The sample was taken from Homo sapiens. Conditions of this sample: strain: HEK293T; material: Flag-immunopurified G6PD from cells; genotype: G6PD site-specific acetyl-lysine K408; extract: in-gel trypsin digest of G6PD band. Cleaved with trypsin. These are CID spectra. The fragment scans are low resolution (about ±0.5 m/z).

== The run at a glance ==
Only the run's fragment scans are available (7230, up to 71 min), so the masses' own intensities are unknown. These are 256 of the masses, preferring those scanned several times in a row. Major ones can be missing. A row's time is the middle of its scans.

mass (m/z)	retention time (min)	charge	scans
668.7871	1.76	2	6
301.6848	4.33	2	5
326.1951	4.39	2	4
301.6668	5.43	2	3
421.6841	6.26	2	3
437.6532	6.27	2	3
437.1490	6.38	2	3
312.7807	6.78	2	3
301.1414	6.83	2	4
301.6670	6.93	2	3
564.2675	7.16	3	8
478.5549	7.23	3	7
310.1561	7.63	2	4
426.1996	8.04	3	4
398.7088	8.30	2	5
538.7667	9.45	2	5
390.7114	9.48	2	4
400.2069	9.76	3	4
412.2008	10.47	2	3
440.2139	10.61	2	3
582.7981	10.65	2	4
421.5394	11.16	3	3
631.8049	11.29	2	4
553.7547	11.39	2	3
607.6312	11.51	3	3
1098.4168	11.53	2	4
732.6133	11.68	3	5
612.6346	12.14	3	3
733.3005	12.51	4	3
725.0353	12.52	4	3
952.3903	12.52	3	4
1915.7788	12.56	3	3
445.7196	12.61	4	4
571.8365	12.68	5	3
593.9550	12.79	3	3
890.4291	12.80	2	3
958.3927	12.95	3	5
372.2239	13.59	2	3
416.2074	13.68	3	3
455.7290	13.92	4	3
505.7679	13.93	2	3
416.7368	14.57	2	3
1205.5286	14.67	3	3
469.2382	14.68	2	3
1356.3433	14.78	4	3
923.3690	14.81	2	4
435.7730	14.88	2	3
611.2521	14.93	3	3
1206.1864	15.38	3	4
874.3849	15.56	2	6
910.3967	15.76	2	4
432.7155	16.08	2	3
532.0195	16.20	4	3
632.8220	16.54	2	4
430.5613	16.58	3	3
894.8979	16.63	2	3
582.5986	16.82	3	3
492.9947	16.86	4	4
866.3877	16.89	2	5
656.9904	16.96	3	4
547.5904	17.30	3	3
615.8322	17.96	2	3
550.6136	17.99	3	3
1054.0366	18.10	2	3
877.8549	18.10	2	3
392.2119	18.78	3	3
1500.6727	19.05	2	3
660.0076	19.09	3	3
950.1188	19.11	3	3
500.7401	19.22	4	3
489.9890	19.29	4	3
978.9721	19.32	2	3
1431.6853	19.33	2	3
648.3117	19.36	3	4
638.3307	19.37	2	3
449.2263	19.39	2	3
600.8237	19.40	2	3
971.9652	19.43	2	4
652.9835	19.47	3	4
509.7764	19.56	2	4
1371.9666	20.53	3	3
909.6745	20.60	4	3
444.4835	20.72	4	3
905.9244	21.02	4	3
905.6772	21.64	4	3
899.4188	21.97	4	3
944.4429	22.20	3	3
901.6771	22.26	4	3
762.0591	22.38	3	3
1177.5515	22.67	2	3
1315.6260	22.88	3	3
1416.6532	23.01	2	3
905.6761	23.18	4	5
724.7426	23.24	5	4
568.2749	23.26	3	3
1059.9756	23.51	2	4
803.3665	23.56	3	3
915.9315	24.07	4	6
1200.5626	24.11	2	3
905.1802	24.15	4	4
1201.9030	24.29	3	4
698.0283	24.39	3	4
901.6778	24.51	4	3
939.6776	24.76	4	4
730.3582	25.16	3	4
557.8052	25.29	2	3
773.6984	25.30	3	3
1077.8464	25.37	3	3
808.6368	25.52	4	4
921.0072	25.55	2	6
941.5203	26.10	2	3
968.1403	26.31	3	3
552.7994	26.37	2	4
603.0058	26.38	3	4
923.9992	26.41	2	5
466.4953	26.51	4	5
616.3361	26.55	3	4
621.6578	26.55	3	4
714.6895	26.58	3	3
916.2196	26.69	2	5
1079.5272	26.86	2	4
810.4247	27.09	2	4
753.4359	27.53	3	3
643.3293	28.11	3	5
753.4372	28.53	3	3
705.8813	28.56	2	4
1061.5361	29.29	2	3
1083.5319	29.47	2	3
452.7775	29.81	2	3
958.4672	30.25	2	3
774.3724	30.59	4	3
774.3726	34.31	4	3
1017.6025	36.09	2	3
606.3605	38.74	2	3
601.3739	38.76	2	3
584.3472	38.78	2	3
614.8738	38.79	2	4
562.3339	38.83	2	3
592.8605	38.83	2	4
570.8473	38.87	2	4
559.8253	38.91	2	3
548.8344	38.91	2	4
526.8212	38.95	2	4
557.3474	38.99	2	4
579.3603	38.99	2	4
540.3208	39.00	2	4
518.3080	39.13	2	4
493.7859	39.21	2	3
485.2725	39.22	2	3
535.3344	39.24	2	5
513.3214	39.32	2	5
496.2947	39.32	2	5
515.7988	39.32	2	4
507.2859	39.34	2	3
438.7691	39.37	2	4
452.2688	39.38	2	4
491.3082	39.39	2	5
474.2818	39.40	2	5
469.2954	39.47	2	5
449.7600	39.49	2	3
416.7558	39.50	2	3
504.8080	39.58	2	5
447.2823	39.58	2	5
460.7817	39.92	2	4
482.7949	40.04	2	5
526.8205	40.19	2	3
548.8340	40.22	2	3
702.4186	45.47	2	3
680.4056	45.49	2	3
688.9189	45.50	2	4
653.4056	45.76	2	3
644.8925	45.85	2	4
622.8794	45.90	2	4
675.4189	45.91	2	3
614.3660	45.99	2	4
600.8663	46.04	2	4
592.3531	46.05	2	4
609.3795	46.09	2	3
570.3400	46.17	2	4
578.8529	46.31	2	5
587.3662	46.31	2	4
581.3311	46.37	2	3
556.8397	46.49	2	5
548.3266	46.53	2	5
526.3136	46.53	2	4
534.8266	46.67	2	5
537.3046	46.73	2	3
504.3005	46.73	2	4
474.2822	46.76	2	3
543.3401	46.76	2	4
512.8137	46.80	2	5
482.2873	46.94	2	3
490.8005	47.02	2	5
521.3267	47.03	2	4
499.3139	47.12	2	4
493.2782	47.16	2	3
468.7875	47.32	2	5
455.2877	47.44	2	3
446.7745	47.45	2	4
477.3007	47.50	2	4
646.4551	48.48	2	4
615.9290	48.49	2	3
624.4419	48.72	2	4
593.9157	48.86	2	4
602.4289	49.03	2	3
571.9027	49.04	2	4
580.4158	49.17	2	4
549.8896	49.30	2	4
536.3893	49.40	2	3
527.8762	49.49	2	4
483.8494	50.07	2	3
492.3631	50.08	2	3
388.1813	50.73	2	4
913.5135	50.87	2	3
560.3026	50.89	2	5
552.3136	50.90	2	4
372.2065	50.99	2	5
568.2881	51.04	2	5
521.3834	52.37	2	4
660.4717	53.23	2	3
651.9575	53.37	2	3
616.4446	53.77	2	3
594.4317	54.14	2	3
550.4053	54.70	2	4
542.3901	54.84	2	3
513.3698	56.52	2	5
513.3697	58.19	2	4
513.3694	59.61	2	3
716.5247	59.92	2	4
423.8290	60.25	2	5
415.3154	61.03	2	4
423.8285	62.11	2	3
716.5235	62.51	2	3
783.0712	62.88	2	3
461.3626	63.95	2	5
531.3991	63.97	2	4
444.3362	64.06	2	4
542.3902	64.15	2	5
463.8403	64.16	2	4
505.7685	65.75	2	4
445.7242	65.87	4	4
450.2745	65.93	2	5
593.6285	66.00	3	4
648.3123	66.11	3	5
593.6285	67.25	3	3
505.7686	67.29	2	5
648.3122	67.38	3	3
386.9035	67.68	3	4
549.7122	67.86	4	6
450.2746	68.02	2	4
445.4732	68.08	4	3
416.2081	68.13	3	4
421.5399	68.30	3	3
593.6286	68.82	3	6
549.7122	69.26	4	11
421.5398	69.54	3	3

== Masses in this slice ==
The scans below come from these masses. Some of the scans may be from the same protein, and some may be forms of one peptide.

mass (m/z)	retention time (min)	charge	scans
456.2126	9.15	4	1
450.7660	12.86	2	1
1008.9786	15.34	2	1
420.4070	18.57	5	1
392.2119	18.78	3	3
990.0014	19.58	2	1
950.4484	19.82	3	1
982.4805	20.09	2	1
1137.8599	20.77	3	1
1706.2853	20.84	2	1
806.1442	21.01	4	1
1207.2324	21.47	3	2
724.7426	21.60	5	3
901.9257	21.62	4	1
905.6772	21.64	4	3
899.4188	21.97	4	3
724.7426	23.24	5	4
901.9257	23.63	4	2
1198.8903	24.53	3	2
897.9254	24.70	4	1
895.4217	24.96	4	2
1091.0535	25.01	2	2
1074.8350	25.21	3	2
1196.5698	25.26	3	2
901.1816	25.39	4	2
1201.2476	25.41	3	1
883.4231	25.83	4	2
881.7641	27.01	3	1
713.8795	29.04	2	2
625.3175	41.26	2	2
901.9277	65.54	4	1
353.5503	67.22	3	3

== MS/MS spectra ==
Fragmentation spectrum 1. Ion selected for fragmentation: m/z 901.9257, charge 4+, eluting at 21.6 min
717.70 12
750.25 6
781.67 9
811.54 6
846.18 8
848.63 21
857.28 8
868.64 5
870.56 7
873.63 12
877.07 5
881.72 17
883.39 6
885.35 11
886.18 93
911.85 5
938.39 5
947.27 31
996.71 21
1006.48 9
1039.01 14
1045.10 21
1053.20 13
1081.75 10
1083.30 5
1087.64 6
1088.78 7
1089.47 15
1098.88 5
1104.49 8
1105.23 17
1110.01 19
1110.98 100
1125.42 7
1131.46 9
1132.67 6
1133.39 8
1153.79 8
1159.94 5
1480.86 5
Peak annotations: 1110.98 (b29+++) | 947.27 (y17++) | 881.72 (b23+++) | 846.18 (y15++) | 1133.39 (y20++) | 911.85 (y16++) | 938.39 (y17-H2O++)
Best candidate: DVMQNHLLQM[+15.9949]LC[+57.0215]LVAMEKPASTN[+0.9840]SDDVRDEK (45%); else DVMQNHLLQM[+15.9949]LC[+57.0215]LVAMEKPASTNSDDVRDEK as its M+1 isotope (15%); else DVMQNHLLQM[+15.9949]LC[+57.0215]LVAMEKPASTNSDDVR[+0.9840]DEK (5%)
Protein: Glucose-6-phosphate 1-dehydrogenase (G6PD, P11413), if the peptide is right

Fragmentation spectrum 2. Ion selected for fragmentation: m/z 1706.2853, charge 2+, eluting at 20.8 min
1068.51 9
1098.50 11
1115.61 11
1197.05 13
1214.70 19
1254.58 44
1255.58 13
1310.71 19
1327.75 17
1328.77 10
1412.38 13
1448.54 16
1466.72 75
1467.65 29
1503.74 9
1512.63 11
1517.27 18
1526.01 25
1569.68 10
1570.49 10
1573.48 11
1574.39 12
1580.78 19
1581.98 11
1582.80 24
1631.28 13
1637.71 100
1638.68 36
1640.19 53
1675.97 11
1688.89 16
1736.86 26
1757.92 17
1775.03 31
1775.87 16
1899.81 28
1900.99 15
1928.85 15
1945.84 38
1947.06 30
Peak annotations: 1637.71 (y16) | 1466.72 (y14) | 1640.19 (b31++) | 1254.58 (y12) | 1945.84 (b18) | 1638.68 (y16 isotope) | 1775.03 (b16) | 1467.65 (y14 isotope) | 1899.81 (y18) | 1736.86 (y17) | 1310.71 (b12-NH3) | 1580.78 (y15) | 1214.70 (b11) | 1757.92 (b16-NH3) | 1327.75 (b12) | 1775.87 (b16 isotope) | 1900.99 (y18 isotope) | 1412.38 (y27++) | 1255.58 (y12 isotope) | 1675.97 (b15) | 1098.50 (b10-NH3) | 1115.61 (b10) | 1328.77 (b12 isotope) | 1068.51 (y10)
Best candidate: C[+57.0215]ISEVQANNVVLGQYVGNPDGEGEATKGYLDD (99%)
Protein: Glucose-6-phosphate 1-dehydrogenase (G6PD, P11413)

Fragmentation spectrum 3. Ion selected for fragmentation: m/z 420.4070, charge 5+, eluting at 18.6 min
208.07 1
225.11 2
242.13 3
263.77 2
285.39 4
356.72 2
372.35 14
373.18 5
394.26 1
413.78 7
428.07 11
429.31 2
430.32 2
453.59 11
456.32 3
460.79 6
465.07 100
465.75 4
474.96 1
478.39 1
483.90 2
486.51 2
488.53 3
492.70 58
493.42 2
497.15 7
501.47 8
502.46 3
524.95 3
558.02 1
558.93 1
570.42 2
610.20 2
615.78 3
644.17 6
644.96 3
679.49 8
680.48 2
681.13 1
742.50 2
Peak annotations: -
Best candidate: no confident match

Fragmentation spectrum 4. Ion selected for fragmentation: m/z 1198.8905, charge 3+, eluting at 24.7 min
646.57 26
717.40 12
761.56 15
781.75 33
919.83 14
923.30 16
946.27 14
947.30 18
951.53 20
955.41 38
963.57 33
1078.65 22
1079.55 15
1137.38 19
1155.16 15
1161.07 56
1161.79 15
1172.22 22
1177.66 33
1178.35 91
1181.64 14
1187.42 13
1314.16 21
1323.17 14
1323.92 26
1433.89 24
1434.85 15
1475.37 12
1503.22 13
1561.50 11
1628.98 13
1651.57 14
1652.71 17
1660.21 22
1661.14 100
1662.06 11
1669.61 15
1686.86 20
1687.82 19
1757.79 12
Peak annotations: 1178.35 (y10) | 955.41 (y17++) | 781.75 (y14++) | 963.57 (y8) | 1323.92 (b11) | 646.57 (y5) | 1433.89 (y13) | 1660.21 (b29++) | 1686.86 (b14) | 951.53 (b8) | 1687.82 (b14 isotope) | 1434.85 (y13 isotope) | 761.56 (y6) | 919.83 (y16++) | 1651.57 (b29-H2O++) | 717.40 (y13++) | 1475.37 (b26++) | 1757.79 (b15) | 1561.50 (y27++)
Best candidate: DVMQNHLLQMLC[+47.9847]LVAM[+15.9949]EKPASTNSDDVRDEK (35%)
Protein: Glucose-6-phosphate 1-dehydrogenase (G6PD, P11413), if the peptide is right

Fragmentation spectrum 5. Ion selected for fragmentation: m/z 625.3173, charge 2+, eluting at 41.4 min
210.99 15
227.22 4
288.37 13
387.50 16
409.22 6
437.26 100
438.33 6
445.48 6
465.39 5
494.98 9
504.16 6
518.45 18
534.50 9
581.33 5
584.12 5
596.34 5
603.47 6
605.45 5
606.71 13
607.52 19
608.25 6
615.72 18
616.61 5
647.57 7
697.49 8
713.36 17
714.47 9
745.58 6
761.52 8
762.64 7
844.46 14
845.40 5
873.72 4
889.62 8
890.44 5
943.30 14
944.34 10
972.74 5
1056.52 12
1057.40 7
Peak annotations: 387.50 (y3) | 288.37 (y2) | 534.50 (y4) | 647.57 (y5) | 745.58 (y6-NH3) | 603.47 (b5) | 972.74 (y8-NH3) | 873.72 (y7-NH3)
Best candidate: EMVQN[+0.9840]LM[+15.9949]VLR (70%); else EMVQ[+0.9840]NLM[+15.9949]VLR (25%)
Protein: Glucose-6-phosphate 1-dehydrogenase (G6PD, P11413)

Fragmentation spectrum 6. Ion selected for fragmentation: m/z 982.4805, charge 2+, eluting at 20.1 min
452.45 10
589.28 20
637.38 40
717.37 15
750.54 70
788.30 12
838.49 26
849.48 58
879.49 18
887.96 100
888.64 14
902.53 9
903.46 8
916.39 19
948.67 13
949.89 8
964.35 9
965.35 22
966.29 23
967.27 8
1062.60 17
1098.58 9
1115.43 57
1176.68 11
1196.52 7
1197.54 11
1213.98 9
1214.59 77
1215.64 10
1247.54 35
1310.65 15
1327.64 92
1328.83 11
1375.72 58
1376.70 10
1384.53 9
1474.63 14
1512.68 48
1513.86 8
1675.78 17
Relative to scan 2, this peptide measures about 1447.61 Da lighter. The peaks in common include scan 2's b10, b11, b12 and b15. Moved by the same mass: scan 2's y18 to 452.45 (y4 here).
Peak annotations: 1327.64 (b12) | 1214.59 (b11) | 750.54 (y7) | 1375.72 (y13) | 849.48 (y8) | 1115.43 (b10) | 1512.68 (b14) | 637.38 (y6) | 1247.54 (y12) | 589.28 (b5) | 1675.78 (b15) | 1062.60 (y10) | 717.37 (b6) | 1310.65 (b12-NH3) | 1474.63 (y14) | 948.67 (y9) | 788.30 (b7) | 1197.54 (b11-NH3) | 1176.68 (y11) | 1328.83 (b12 isotope) | 1215.64 (b11 isotope) | 1376.70 (y13 isotope) | 452.45 (y4) | 1098.58 (b10-NH3) | 902.53 (b8) | 1384.53 (b13) | 1513.86 (b14 isotope) | 1196.52 (b11-H2O)
Best candidate: C[+57.0215]ISEVQANNVVLGQYVGN (99%)
Protein: Glucose-6-phosphate 1-dehydrogenase (G6PD, P11413)

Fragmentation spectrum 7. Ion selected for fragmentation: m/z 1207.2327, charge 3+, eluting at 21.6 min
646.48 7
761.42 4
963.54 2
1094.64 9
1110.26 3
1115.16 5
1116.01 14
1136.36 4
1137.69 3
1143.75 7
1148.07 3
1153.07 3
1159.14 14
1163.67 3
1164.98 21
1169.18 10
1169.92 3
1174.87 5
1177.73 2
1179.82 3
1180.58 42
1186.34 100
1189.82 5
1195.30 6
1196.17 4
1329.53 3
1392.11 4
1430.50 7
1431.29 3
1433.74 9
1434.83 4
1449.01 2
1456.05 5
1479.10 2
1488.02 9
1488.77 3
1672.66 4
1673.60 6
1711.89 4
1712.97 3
Peak annotations: 1116.01 (b29+++) | 1169.18 (y30+++ or b20-H2O++) | 1488.02 (b26++) | 1433.74 (y13) | 1430.50 (b25++) | 646.48 (y5) | 761.42 (y6) | 1711.89 (b14) | 1434.83 (y13 isotope) | 1329.53 (b23++) | 1712.97 (b14 isotope) | 963.54 (y8)
Best candidate: DVMQNHLLQM[+15.9949]LC[+57.0215]LVAM[+15.9949]EKPASTNSDDVRDEK (45%); else DVM[+15.9949]QNHLLQM[+15.9949]LC[+57.0215]LVAMEKPASTNSDDVRDEK (20%); else DVM[+15.9949]QNHLLQMLC[+57.0215]LVAM[+15.9949]EKPASTNSDDVRDEK (20%)
Protein: Glucose-6-phosphate 1-dehydrogenase (G6PD, P11413)

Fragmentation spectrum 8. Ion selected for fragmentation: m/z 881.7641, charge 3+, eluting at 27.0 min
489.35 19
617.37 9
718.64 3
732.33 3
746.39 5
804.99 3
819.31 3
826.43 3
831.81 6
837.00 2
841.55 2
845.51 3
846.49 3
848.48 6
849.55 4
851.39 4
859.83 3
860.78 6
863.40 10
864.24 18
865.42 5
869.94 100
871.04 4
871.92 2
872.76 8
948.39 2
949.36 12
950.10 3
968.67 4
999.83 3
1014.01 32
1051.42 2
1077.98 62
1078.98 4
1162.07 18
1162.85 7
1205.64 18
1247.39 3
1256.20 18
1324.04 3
Peak annotations: 1077.98 (b18++) | 1014.01 (b17++) | 489.35 (y5) | 1162.07 (b20++) | 1205.64 (b21++) | 949.36 (b16++) | 617.37 (y6) | 848.48 (b14++) | 746.39 (y7) | 948.39 (y9)
Best candidate: DVMQNHLLQMLC[+57.0215]LVAMEKPASTN (90%)
Protein: Glucose-6-phosphate 1-dehydrogenase (G6PD, P11413)

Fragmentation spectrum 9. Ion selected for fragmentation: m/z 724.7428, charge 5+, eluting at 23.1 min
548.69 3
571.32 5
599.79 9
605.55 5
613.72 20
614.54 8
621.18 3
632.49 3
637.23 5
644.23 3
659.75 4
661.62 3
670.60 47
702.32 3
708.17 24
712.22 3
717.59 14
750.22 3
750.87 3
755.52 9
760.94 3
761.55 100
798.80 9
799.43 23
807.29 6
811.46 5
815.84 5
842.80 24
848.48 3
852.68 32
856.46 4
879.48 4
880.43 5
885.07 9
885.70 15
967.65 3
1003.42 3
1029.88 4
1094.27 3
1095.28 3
Peak annotations: 761.55 (y6) | 670.60 (b11++) | 613.72 (b10++ or y16+++) | 717.59 (y13++) | 885.07 (y23+++) | 798.80 (y21+++) | 967.65 (b8) | 1094.27 (b18++)
Best candidate: DVM[+15.9949]QNHLLQMLC[+57.0215]LVAM[+15.9949]EKPASTNSDDVRDEK (55%); else DVMQNHLLQM[+15.9949]LC[+57.0215]LVAM[+15.9949]EKPASTNSDDVRDEK (30%)
Protein: Glucose-6-phosphate 1-dehydrogenase (G6PD, P11413)

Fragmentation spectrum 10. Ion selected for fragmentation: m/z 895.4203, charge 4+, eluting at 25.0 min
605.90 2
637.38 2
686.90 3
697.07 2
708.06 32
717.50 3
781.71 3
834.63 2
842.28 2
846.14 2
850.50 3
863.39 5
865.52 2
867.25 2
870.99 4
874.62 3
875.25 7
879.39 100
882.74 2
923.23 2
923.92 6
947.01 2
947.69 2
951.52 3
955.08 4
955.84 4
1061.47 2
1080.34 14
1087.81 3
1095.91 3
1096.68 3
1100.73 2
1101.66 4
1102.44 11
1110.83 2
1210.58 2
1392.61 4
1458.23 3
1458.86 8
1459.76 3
Peak annotations: 879.39 (b15++) | 717.50 (y13++) | 951.52 (b8) | 1458.23 (b26-H2O++) | 1061.47 (b9-H2O) | 947.01 (y17++) | 1210.58 (b10)
Best candidate: DVMQNHLLQMLC[+47.9847]LVAMEKPASTNSDDVRDEK (35%)
Protein: Glucose-6-phosphate 1-dehydrogenase (G6PD, P11413), if the peptide is right

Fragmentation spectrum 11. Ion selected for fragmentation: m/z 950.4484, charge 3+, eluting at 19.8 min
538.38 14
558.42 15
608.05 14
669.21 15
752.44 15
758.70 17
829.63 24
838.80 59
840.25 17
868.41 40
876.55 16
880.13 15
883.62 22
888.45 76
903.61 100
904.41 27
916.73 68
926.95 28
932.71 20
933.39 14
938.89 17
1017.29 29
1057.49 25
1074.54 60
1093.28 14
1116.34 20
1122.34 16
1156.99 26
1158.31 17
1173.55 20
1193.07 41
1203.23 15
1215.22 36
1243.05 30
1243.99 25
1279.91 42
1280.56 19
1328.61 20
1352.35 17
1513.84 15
Peak annotations: 903.61 (y9) | 888.45 (b16++) | 916.73 (y18++ or b17++) | 1074.54 (y11) | 838.80 (b15++) | 1017.29 (y10 or b9) | 1057.49 (y11-NH3) | 1328.61 (b12) | 1173.55 (y12) | 1116.34 (b10) | 1352.35 (b26++) | 1513.84 (b14) | 752.44 (y15-H2O++) | 669.21 (y13++)
Best candidate: C[+57.0215]ISEVQAN[+0.9840]NVVLGQYVGNPDGEGEATK (30%); else C[+57.0215]ISEVQ[+0.9840]ANNVVLGQYVGNPDGEGEATK (25%); else C[+57.0215]ISEVQANN[+0.9840]VVLGQYVGNPDGEGEATK (25%)
Protein: Glucose-6-phosphate 1-dehydrogenase (G6PD, P11413)

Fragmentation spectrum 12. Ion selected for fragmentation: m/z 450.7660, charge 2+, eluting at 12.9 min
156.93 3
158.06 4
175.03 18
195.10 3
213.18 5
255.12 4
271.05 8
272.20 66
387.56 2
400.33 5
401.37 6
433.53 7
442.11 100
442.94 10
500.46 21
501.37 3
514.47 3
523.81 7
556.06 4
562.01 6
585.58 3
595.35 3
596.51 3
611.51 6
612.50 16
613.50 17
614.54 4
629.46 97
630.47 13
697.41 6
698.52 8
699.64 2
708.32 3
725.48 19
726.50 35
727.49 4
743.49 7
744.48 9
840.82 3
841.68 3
Peak annotations: 442.11 (prec-H2O++) | 629.46 (y5) | 272.20 (b2) | 726.50 (b6) | 500.46 (y4) | 175.03 (y1) | 613.50 (b5) | 612.50 (y5-NH3) | 630.47 (y5 isotope) | 744.48 (y6) | 698.52 (a6) | 611.51 (y5-H2O) | 401.37 (b3) | 158.06 (y1-NH3) | 255.12 (b2-NH3) | 614.54 (b5 isotope) | 501.37 (y4 isotope) | 514.47 (b4) | 596.51 (b5-NH3) | 595.35 (b5-H2O)
Best candidate: RN[+0.9840]ELVIR (90%)
Protein: Glucose-6-phosphate 1-dehydrogenase (G6PD, P11413)

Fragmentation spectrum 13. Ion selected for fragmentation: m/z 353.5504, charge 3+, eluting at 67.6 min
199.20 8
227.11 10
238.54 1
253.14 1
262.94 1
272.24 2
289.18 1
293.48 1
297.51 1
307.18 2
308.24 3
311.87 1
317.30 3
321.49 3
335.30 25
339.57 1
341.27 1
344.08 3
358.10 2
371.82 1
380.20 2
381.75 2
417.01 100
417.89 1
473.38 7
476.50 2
Peak annotations: 417.01 (y7++) | 227.11 (b2) | 199.20 (a2) | 308.24 (b3-H2O)
Best candidate: LLVFAPDKR (55%)
Protein: Mitogen-activated protein kinase 15 (MAPK15, Q8TD08), if the peptide is right

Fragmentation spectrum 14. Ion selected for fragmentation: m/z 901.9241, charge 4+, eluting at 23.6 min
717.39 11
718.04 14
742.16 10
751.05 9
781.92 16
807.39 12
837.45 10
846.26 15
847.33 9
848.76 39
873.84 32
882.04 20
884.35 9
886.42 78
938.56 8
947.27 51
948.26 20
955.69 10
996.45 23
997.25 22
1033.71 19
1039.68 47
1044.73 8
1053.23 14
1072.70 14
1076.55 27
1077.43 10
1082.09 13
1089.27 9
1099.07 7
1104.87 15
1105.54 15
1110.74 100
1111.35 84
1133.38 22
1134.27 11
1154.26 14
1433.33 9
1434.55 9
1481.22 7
Peak annotations: 1110.74 (b29+++) | 947.27 (y17++) | 1133.38 (y20++) | 781.92 (y14++) | 846.26 (y15++) | 718.04 (y13++) | 1082.09 (y28+++) | 955.69 (y25+++) | 938.56 (y17-H2O++) | 1044.73 (y19-H2O++)
Best candidate: DVM[+15.9949]QNHLLQMLC[+57.0215]LVAMEKPASTN[+0.9840]SDDVRDEK (40%); else DVM[+15.9949]QN[+0.9840]HLLQMLC[+57.0215]LVAMEKPASTNSDDVRDEK (10%); else DVM[+15.9949]Q[+0.9840]NHLLQMLC[+57.0215]LVAMEKPASTNSDDVRDEK (10%); else DVMQN[+0.9840]HLLQM[+15.9949]LC[+57.0215]LVAMEKPASTNSDDVRDEK (5%)
Protein: Glucose-6-phosphate 1-dehydrogenase (G6PD, P11413), if the peptide is right

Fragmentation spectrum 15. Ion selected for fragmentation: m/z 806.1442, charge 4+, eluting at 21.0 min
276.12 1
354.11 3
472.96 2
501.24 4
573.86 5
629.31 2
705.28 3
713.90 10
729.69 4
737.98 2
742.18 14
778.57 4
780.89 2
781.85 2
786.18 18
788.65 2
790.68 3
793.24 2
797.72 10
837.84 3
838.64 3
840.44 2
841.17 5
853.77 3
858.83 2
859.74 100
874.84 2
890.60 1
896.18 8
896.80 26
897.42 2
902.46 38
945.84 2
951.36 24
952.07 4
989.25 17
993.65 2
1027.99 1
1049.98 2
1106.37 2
Peak annotations: 859.74 (y16++) | 896.18 (y25-H2O+++ or y25-NH3+++) | 501.24 (b4-H2O) | 354.11 (b3-H2O) | 629.31 (b5-H2O)
Best candidate: EELFQGDAFHQSDTHIFIIM[+15.9949]GASGDLAKK (90%)
Protein: Glucose-6-phosphate 1-dehydrogenase (G6PD, P11413)

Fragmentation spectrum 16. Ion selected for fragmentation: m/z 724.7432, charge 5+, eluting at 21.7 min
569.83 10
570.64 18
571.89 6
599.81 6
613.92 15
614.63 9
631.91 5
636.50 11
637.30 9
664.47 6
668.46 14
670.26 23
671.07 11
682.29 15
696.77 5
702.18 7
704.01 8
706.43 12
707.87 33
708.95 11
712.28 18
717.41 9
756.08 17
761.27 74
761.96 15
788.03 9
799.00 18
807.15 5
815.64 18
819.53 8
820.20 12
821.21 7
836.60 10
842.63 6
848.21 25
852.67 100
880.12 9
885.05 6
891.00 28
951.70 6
Peak annotations: 761.27 (y6) | 707.87 (y19+++) | 670.26 (y18+++ or b11++) | 613.92 (b10++)
Best candidate: DVMQNHLLQM[+15.9949]LC[+57.0215]LVAM[+15.9949]EKPASTNSDDVRDEK (55%); else DVM[+15.9949]QNHLLQMLC[+57.0215]LVAM[+15.9949]EKPASTNSDDVRDEK (25%); else DVM[+15.9949]QNHLLQM[+15.9949]LC[+57.0215]LVAMEKPASTNSDDVRDEK (5%)
Protein: Glucose-6-phosphate 1-dehydrogenase (G6PD, P11413)

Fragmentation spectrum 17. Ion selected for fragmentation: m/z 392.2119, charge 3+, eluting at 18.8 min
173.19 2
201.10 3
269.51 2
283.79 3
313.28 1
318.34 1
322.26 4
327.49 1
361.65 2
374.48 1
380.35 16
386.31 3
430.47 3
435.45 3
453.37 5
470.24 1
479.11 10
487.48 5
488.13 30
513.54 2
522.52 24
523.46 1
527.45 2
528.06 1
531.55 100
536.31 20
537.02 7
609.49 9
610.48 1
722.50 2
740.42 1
Peak annotations: 488.13 (y8++) | 522.52 (b5) | 479.11 (y8-H2O++ or b8++) | 435.45 (b4) | 722.50 (y6-H2O) | 173.19 (a2) | 523.46 (b5 isotope)
Best candidate: TVYASHK[+42.0106]QAK (75%)
Protein: Synaptojanin-2 (SYNJ2, O15056), if the peptide is right

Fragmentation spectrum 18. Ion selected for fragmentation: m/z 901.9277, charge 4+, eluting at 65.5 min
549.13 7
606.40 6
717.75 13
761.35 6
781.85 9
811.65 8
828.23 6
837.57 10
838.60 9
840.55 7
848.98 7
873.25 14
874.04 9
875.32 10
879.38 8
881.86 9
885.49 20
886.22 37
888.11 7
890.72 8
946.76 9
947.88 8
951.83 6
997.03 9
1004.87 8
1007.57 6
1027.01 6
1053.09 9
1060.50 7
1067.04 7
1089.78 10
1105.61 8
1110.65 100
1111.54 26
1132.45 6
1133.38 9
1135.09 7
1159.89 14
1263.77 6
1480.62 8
Peak annotations: 1110.65 (b29+++) | 885.49 (y23+++) | 1133.38 (y20++) | 946.76 (y17++) | 1053.09 (y19++) | 781.85 (y14++) | 1060.50 (y9-NH3) | 761.35 (y6)
Best candidate: DVMQNHLLQM[+15.9949]LC[+57.0215]LVAMEKPASTNSDDVRDEK as its M+1 isotope (55%); else DVMQNHLLQM[+15.9949]LC[+57.0215]LVAMEKPASTN[+0.9840]SDDVRDEK (20%); else DVM[+15.9949]QNHLLQMLC[+57.0215]LVAMEKPASTN[+0.9840]SDDVRDEK (5%)
Protein: Glucose-6-phosphate 1-dehydrogenase (G6PD, P11413), if the peptide is right

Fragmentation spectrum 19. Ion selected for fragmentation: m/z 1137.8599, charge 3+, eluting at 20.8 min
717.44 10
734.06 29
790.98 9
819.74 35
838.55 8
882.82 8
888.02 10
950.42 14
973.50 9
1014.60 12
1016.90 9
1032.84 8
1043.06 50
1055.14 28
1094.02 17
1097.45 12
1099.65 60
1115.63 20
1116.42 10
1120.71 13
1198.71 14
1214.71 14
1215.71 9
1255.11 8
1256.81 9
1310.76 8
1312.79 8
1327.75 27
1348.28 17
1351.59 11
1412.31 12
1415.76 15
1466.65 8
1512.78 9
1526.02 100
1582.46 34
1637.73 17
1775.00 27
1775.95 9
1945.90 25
The same neutral mass as scan 2, at another charge and at about the same time. Shared peaks include that scan's b10, b11, b12, b16, b18, y14, y16 and y27++.
Peak annotations: 1526.02 (b29++) | 1099.65 (y21++) | 1043.06 (y20++) | 819.74 (y16++) | 1582.46 (b30++) | 734.06 (y14++) | 1327.75 (b12) | 1775.00 (b16) | 1945.90 (b18) | 1115.63 (b10) | 1348.28 (y26++) | 1637.73 (y16) | 1415.76 (b27++) | 1214.71 (b11) | 950.42 (y18++) | 1198.71 (y23++) | 1412.31 (y27++) | 1014.60 (y19++) | 1351.59 (b26++ or y13-H2O) | 888.02 (b16++) | 717.44 (b6) | 1775.95 (b16 isotope) | 973.50 (b18++) | 790.98 (y15++) | 1215.71 (b11 isotope) | 1256.81 (b24-H2O++) | 1512.78 (b14) | 838.55 (b15++) | 1466.65 (y14) | 1310.76 (b12-NH3) | 1312.79 (y25++)
Best candidate: C[+57.0215]ISEVQANNVVLGQYVGNPDGEGEATKGYLDD (99%)
Protein: Glucose-6-phosphate 1-dehydrogenase (G6PD, P11413)

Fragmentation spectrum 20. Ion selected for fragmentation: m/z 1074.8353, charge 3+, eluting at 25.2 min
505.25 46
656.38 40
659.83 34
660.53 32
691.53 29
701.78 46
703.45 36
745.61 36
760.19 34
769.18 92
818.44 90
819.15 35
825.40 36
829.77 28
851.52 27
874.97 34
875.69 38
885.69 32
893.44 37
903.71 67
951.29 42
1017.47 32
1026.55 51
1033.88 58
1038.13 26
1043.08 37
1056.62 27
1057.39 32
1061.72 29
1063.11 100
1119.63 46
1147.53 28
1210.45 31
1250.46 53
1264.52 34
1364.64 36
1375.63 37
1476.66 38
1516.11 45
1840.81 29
Peak annotations: 769.18 (y14++) | 818.44 (y15++) | 951.29 (b8) | 893.44 (y8) | 1375.63 (y24++) | 659.83 (y12++) | 874.97 (y16++) | 1017.47 (b17++) | 1210.45 (b10) | 1061.72 (y10 or b9-H2O)
Best candidate: DVMQNHLLQMLC[+47.9847]LVAM[+15.9949]EKPASTNSDDVR (35%)
Protein: Glucose-6-phosphate 1-dehydrogenase (G6PD, P11413), if the peptide is right

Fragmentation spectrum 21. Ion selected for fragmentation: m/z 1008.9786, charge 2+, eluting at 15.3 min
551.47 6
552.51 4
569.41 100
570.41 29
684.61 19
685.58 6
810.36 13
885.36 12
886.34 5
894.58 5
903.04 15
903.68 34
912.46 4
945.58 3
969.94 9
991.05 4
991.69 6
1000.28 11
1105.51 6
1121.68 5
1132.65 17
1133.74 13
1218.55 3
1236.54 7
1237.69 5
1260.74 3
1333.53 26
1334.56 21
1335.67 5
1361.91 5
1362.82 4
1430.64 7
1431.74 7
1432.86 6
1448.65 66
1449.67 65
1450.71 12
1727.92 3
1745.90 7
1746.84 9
Peak annotations: 569.41 (y5) | 1448.65 (b14) | 1449.67 (b14 isotope) | 570.41 (y5 isotope) | 1333.53 (b13) | 1334.56 (b13 isotope) | 684.61 (y6) | 1132.65 (y10) | 903.04 (y17++) | 1133.74 (y10 isotope) | 810.36 (y15++) | 885.36 (b9) | 1000.28 (prec-H2O++) | 1746.84 (b17 isotope) | 1745.90 (b17) | 1430.64 (b14-H2O) | 1105.51 (b11) | 685.58 (y6 isotope) | 551.47 (y5-H2O) | 886.34 (b9 isotope) | 1361.91 (y12) | 912.46 (y8) | 1362.82 (y12 isotope) | 1218.55 (b12) | 1727.92 (b17-H2O) | 1260.74 (y11)
Best candidate: PDGEGEATKGYLDDPTVPR (99%)
Protein: Glucose-6-phosphate 1-dehydrogenase (G6PD, P11413)

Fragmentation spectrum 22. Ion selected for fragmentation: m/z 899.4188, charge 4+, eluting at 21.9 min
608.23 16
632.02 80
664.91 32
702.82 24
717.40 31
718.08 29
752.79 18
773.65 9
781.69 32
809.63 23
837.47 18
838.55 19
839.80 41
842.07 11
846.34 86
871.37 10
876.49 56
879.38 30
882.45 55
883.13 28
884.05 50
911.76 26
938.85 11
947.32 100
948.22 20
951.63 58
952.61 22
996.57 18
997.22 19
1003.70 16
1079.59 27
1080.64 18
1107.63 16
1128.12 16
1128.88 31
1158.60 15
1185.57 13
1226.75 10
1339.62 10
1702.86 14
Peak annotations: 947.32 (y17++) | 846.34 (y15++) | 632.02 (y17+++) | 951.63 (b8) | 876.49 (y7) | 882.45 (y23+++) | 839.80 (y22+++) | 664.91 (y18+++) | 781.69 (y14++) | 717.40 (y13++) | 1128.88 (y20++) | 1079.59 (b9) | 911.76 (y16++) | 702.82 (y19+++) | 952.61 (b8 isotope) | 838.55 (b7) | 996.57 (y18++) | 1080.64 (b9 isotope) | 752.79 (y20+++) | 608.23 (y16+++) | 1107.63 (b29+++) | 1702.86 (b14) | 1226.75 (b10) | 1339.62 (b11)
Best candidate: DVMQNHLLQM[+15.9949]LC[+47.9847]LVAMEKPASTNSDDVRDEK (80%); else DVM[+15.9949]QNHLLQMLC[+47.9847]LVAMEKPASTNSDDVRDEK (5%)
Protein: Glucose-6-phosphate 1-dehydrogenase (G6PD, P11413)

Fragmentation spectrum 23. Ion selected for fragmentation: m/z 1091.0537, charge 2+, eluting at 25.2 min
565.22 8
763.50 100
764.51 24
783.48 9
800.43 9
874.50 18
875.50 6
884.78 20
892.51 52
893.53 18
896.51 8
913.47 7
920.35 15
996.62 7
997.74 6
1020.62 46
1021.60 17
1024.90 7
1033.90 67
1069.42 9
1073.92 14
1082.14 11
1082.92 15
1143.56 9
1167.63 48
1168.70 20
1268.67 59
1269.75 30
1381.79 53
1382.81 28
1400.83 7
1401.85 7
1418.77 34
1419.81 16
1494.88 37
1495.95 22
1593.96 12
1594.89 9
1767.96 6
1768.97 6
Peak annotations: 763.50 (y7) | 1033.90 (y18++) | 1268.67 (y11) | 1381.79 (y12) | 892.51 (y8) | 1167.63 (y10) | 1020.62 (y9) | 1494.88 (y13) | 1418.77 (b12) | 1269.75 (y11 isotope) | 1382.81 (y12 isotope) | 764.51 (y7 isotope) | 1495.95 (y13 isotope) | 884.78 (y15++) | 1168.70 (y10 isotope) | 893.53 (y8 isotope) | 874.50 (y8-H2O) | 1021.60 (y9 isotope) | 1419.81 (b12 isotope) | 920.35 (y16++) | 1593.96 (y14) | 1082.14 (prec-H2O++) | 1594.89 (y14 isotope) | 800.43 (b7) | 1143.56 (b10-H2O) | 783.48 (b7-NH3) | 896.51 (b8-NH3) | 1400.83 (b12-H2O) | 996.62 (b9-H2O) | 913.47 (b8) | 1024.90 (y18-H2O++) | 1767.96 (y15) | 1768.97 (y15 isotope)
Best candidate: DNIAC[+71.0371]VILTFKEPFGTEGR (90%)
Protein: Glucose-6-phosphate 1-dehydrogenase (G6PD, P11413)

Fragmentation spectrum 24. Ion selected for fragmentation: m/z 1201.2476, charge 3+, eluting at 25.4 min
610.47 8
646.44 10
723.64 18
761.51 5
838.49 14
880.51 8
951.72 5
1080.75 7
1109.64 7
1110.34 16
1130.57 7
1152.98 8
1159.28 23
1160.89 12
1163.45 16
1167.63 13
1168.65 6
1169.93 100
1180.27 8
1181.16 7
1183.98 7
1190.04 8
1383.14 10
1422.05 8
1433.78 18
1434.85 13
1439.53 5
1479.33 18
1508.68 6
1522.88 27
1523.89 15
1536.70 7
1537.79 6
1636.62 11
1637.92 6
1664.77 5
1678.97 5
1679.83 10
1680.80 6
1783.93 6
Peak annotations: 1433.78 (y13) | 838.49 (b7) | 1434.85 (y13 isotope) | 646.44 (y5) | 1383.14 (y24++) | 951.72 (b8) | 761.51 (y6) | 1439.53 (y25++)
Best candidate: DVMQNHLLQMLC[+71.0371]LVAMEKPASTNSDDVRDEK (30%)
Protein: Glucose-6-phosphate 1-dehydrogenase (G6PD, P11413), if the peptide is right

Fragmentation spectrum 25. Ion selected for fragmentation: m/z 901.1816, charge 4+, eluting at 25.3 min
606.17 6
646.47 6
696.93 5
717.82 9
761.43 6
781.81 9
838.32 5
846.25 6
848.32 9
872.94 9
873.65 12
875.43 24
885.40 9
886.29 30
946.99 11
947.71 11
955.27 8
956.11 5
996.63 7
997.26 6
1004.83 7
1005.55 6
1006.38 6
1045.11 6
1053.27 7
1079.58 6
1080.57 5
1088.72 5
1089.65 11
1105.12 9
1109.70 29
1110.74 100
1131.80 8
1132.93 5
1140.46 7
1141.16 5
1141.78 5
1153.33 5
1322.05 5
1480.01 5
Peak annotations: 1109.70 (b29+++) | 946.99 (y17++) | 717.82 (y13++ or b18-H2O+++) | 781.81 (y14++) | 996.63 (y18++) | 1053.27 (y19++) | 646.47 (y5) | 1079.58 (b9) | 761.43 (y6) | 838.32 (b7) | 1080.57 (b9 isotope)
Best candidate: DVMQNHLLQMLC[+71.0371]LVAMEKPASTNSDDVRDEK (35%)
Protein: Glucose-6-phosphate 1-dehydrogenase (G6PD, P11413), if the peptide is right

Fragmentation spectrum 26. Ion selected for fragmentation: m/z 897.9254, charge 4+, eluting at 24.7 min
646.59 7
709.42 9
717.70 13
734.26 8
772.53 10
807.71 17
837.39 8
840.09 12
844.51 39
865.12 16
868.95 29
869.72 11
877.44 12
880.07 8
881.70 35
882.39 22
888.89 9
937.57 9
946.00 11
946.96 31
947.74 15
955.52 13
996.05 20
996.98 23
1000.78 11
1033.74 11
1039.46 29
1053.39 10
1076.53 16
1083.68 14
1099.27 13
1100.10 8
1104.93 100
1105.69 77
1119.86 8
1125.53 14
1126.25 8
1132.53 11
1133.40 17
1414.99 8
Peak annotations: 946.96 (y17++) | 1039.46 (y27+++) | 996.98 (y18++) | 1133.40 (y20++) | 955.52 (y25+++) | 1053.39 (y19++) | 1414.99 (b25++) | 646.59 (y5)
Best candidate: DVMQNHLLQMLC[+57.0215]LVAMEKPASTN[+0.9840]SDDVRDEK (45%); else DVMQNHLLQMLC[+57.0215]LVAMEKPASTNSDDVR[+0.9840]DEK (15%)
Protein: Glucose-6-phosphate 1-dehydrogenase (G6PD, P11413), if the peptide is right

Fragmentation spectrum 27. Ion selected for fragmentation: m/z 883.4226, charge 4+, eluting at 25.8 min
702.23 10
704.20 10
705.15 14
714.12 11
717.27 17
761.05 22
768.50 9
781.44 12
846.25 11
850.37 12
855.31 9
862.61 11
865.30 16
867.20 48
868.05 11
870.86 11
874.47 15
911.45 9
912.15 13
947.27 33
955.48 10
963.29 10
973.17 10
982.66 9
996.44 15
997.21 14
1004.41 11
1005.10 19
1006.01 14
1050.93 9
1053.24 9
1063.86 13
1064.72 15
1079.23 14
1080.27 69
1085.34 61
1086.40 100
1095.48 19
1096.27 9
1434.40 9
Peak annotations: 947.27 (y17++) | 996.44 (y18++) | 781.44 (y14++) | 714.12 (b12++) | 963.29 (y8) | 911.45 (y16++) | 1053.24 (y19++) | 1434.40 (b26-H2O++)
Best candidate: DVMQNHLLQMLCLVAMEKPASTNSDDVRDEK (90%)
Protein: Glucose-6-phosphate 1-dehydrogenase (G6PD, P11413)

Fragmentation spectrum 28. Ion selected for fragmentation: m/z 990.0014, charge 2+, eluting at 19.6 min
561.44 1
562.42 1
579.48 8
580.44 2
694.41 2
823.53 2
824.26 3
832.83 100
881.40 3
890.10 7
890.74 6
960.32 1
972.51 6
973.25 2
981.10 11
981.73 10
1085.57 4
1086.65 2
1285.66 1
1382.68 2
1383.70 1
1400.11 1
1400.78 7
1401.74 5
Peak annotations: 832.83 (y13++) | 981.10 (prec-H2O++) | 579.48 (y4) | 1400.78 (b12) | 890.10 (y14++) | 972.51 (a9) | 1401.74 (b12 isotope) | 823.53 (y6) | 580.44 (y4 isotope) | 694.41 (y5) | 561.44 (y4-H2O) | 1285.66 (b11)
Best candidate: LSN[+0.9840]HISSLFREDQIYR (35%)
Protein: Glucose-6-phosphate 1-dehydrogenase (G6PD, P11413), if the peptide is right

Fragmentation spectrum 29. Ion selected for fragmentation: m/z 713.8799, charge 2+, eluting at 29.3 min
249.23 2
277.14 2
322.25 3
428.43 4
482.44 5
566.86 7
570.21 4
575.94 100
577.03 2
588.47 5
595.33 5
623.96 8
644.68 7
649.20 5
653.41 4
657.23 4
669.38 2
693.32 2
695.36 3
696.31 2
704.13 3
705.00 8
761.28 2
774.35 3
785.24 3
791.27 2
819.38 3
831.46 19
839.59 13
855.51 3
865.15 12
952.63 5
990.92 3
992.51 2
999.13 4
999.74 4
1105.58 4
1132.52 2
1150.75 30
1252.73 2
Peak annotations: 575.94 (y8++) | 1150.75 (y8) | 839.59 (y5) | 705.00 (prec-H2O++) | 952.63 (y6) | 588.47 (b5) | 1105.58 (b8) | 653.41 (y4) | 322.25 (y2) | 992.51 (b7) | 1252.73 (b9) | 249.23 (a2)
Best candidate: IYPTIWW[+31.9898]LFR (90%)
Protein: Glucose-6-phosphate 1-dehydrogenase (G6PD, P11413)

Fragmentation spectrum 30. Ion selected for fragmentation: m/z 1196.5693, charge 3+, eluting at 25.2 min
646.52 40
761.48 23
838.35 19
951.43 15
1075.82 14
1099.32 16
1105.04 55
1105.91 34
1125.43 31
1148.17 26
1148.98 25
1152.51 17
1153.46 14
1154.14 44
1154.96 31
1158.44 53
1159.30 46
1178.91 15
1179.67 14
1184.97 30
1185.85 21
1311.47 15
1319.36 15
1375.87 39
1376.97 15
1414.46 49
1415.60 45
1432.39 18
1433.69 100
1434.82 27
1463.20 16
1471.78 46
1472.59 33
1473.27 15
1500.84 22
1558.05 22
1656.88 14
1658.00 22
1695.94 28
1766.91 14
Peak annotations: 1433.69 (y13) | 1105.04 (b29+++) | 1158.44 (y30+++) | 1414.46 (b25++) | 1471.78 (b26++) | 646.52 (y5) | 1375.87 (y24++) | 1125.43 (y29+++) | 1695.94 (b14) | 1434.82 (y13 isotope) | 1148.17 (b30+++) | 761.48 (y6) | 1558.05 (y27++) | 1500.84 (y26++) | 838.35 (b7) | 1432.39 (y25++) | 951.43 (b8) | 1319.36 (y23++) | 1656.88 (b29++) | 1766.91 (b15)
Best candidate: DVMQNHLLQMLC[+57.0215]LVAMEKPASTNSDDVRDEK (90%)
Protein: Glucose-6-phosphate 1-dehydrogenase (G6PD, P11413)

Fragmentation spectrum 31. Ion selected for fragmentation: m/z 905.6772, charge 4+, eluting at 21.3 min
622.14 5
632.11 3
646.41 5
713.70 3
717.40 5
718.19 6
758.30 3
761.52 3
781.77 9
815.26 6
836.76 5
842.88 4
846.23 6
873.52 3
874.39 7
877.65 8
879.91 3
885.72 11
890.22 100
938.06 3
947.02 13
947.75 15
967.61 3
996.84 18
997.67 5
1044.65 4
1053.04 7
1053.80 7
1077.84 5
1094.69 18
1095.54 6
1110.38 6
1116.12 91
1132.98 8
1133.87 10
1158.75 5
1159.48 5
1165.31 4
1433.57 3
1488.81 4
Relative to scan 30, the neutral mass is about 31.99 Da heavier. Recurring here: scan 30's y5, y6 and y13.
Peak annotations: 996.84 (y18++) | 947.02 (y17++) | 781.77 (y14++) | 1132.98 (y20++) | 1053.04 (y19++) | 846.23 (y15++) | 717.40 (y13++) | 646.41 (y5) | 1433.57 (y13) | 761.52 (y6) | 967.61 (b8)
Best candidate: DVM[+15.9949]QNHLLQM[+15.9949]LC[+57.0215]LVAMEKPASTNSDDVRDEK (98%)
Protein: Glucose-6-phosphate 1-dehydrogenase (G6PD, P11413)

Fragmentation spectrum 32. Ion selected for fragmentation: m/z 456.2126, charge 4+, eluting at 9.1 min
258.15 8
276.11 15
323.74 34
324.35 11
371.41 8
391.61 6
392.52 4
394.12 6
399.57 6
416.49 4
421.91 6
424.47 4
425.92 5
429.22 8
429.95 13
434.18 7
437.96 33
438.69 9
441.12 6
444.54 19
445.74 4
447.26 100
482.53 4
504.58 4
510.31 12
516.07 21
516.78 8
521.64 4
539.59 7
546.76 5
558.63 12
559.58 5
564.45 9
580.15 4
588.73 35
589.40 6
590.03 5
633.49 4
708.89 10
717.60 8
Peak annotations: 588.73 (b11++) | 323.74 (y5++) | 276.11 (y2) | 438.69 (y7++) | 564.45 (y15+++) | 258.15 (y2-H2O) | 633.49 (y11++)
Best candidate: MEKPASTNSDDVRDEK (99%)
Protein: Glucose-6-phosphate 1-dehydrogenase (G6PD, P11413)

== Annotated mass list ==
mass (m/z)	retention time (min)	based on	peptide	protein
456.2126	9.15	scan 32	MEKPASTNSDDVRDEK	G6PD
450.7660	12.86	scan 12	RN[+0.9840]ELVIR	G6PD
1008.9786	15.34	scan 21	PDGEGEATKGYLDDPTVPR	G6PD
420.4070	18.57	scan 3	not assigned	-
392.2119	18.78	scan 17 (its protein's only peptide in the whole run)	TVYASHK[+42.0106]QAK (uncertain)	SYNJ2, if the peptide is right (rests on one peptide)
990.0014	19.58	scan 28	LSN[+0.9840]HISSLFREDQIYR (only a guess)	G6PD, if the peptide is right
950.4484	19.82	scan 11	C[+57.0215]ISEVQAN[+0.9840]NVVLGQYVGNPDGEGEATK (site uncertain)	G6PD
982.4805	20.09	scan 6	C[+57.0215]ISEVQANNVVLGQYVGN	G6PD
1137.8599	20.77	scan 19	C[+57.0215]ISEVQANNVVLGQYVGNPDGEGEATKGYLDD	G6PD
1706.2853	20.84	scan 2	C[+57.0215]ISEVQANNVVLGQYVGNPDGEGEATKGYLDD	G6PD
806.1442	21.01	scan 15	EELFQGDAFHQSDTHIFIIM[+15.9949]GASGDLAKK	G6PD
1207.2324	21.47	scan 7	DVMQNHLLQM[+15.9949]LC[+57.0215]LVAM[+15.9949]EKPASTNSDDVRDEK (site uncertain)	G6PD
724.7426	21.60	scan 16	DVMQNHLLQM[+15.9949]LC[+57.0215]LVAM[+15.9949]EKPASTNSDDVRDEK (site uncertain)	G6PD
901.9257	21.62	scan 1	DVMQNHLLQM[+15.9949]LC[+57.0215]LVAMEKPASTN[+0.9840]SDDVRDEK (only a guess)	G6PD, if the peptide is right
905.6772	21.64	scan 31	DVM[+15.9949]QNHLLQM[+15.9949]LC[+57.0215]LVAMEKPASTNSDDVRDEK	G6PD
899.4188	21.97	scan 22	DVMQNHLLQM[+15.9949]LC[+47.9847]LVAMEKPASTNSDDVRDEK (site uncertain)	G6PD
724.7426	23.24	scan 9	DVM[+15.9949]QNHLLQMLC[+57.0215]LVAM[+15.9949]EKPASTNSDDVRDEK (site uncertain)	G6PD
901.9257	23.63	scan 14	DVM[+15.9949]QNHLLQMLC[+57.0215]LVAMEKPASTN[+0.9840]SDDVRDEK (only a guess)	G6PD, if the peptide is right
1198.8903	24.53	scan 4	DVMQNHLLQMLC[+47.9847]LVAM[+15.9949]EKPASTNSDDVRDEK (only a guess)	G6PD, if the peptide is right
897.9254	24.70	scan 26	DVMQNHLLQMLC[+57.0215]LVAMEKPASTN[+0.9840]SDDVRDEK (only a guess)	G6PD, if the peptide is right
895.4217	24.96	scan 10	DVMQNHLLQMLC[+47.9847]LVAMEKPASTNSDDVRDEK (only a guess)	G6PD, if the peptide is right
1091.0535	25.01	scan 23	DNIAC[+71.0371]VILTFKEPFGTEGR	G6PD
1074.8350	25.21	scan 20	DVMQNHLLQMLC[+47.9847]LVAM[+15.9949]EKPASTNSDDVR (only a guess)	G6PD, if the peptide is right
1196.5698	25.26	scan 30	DVMQNHLLQMLC[+57.0215]LVAMEKPASTNSDDVRDEK	G6PD
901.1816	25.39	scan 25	DVMQNHLLQMLC[+71.0371]LVAMEKPASTNSDDVRDEK (only a guess)	G6PD, if the peptide is right
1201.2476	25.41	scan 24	DVMQNHLLQMLC[+71.0371]LVAMEKPASTNSDDVRDEK (only a guess)	G6PD, if the peptide is right
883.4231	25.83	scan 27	DVMQNHLLQMLCLVAMEKPASTNSDDVRDEK	G6PD
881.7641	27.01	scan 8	DVMQNHLLQMLC[+57.0215]LVAMEKPASTN	G6PD
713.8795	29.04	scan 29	IYPTIWW[+31.9898]LFR	G6PD
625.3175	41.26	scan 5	EMVQN[+0.9840]LM[+15.9949]VLR (site uncertain)	G6PD
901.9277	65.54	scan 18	DVMQNHLLQM[+15.9949]LC[+57.0215]LVAMEKPASTNSDDVRDEK as its M+1 isotope (uncertain)	G6PD, if the peptide is right
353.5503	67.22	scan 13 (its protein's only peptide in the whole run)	LLVFAPDKR (uncertain)	MAPK15, if the peptide is right (rests on one peptide)

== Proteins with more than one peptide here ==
- Scans 2, 5, 6, 7, 8, 9, 11, 12, 15, 16, 19, 21, 22, 23, 27, 29, 30, 31 and 32: 12 peptides of Glucose-6-phosphate 1-dehydrogenase (G6PD, P11413). These scans cover residues 18-46, 48-57, 206-215, 228-246, 258-288, 294-330 and 387-393 of its 515 residues. Scans 1, 4, 10, 14, 18, 20, 24, 25, 26 and 28 may belong here too.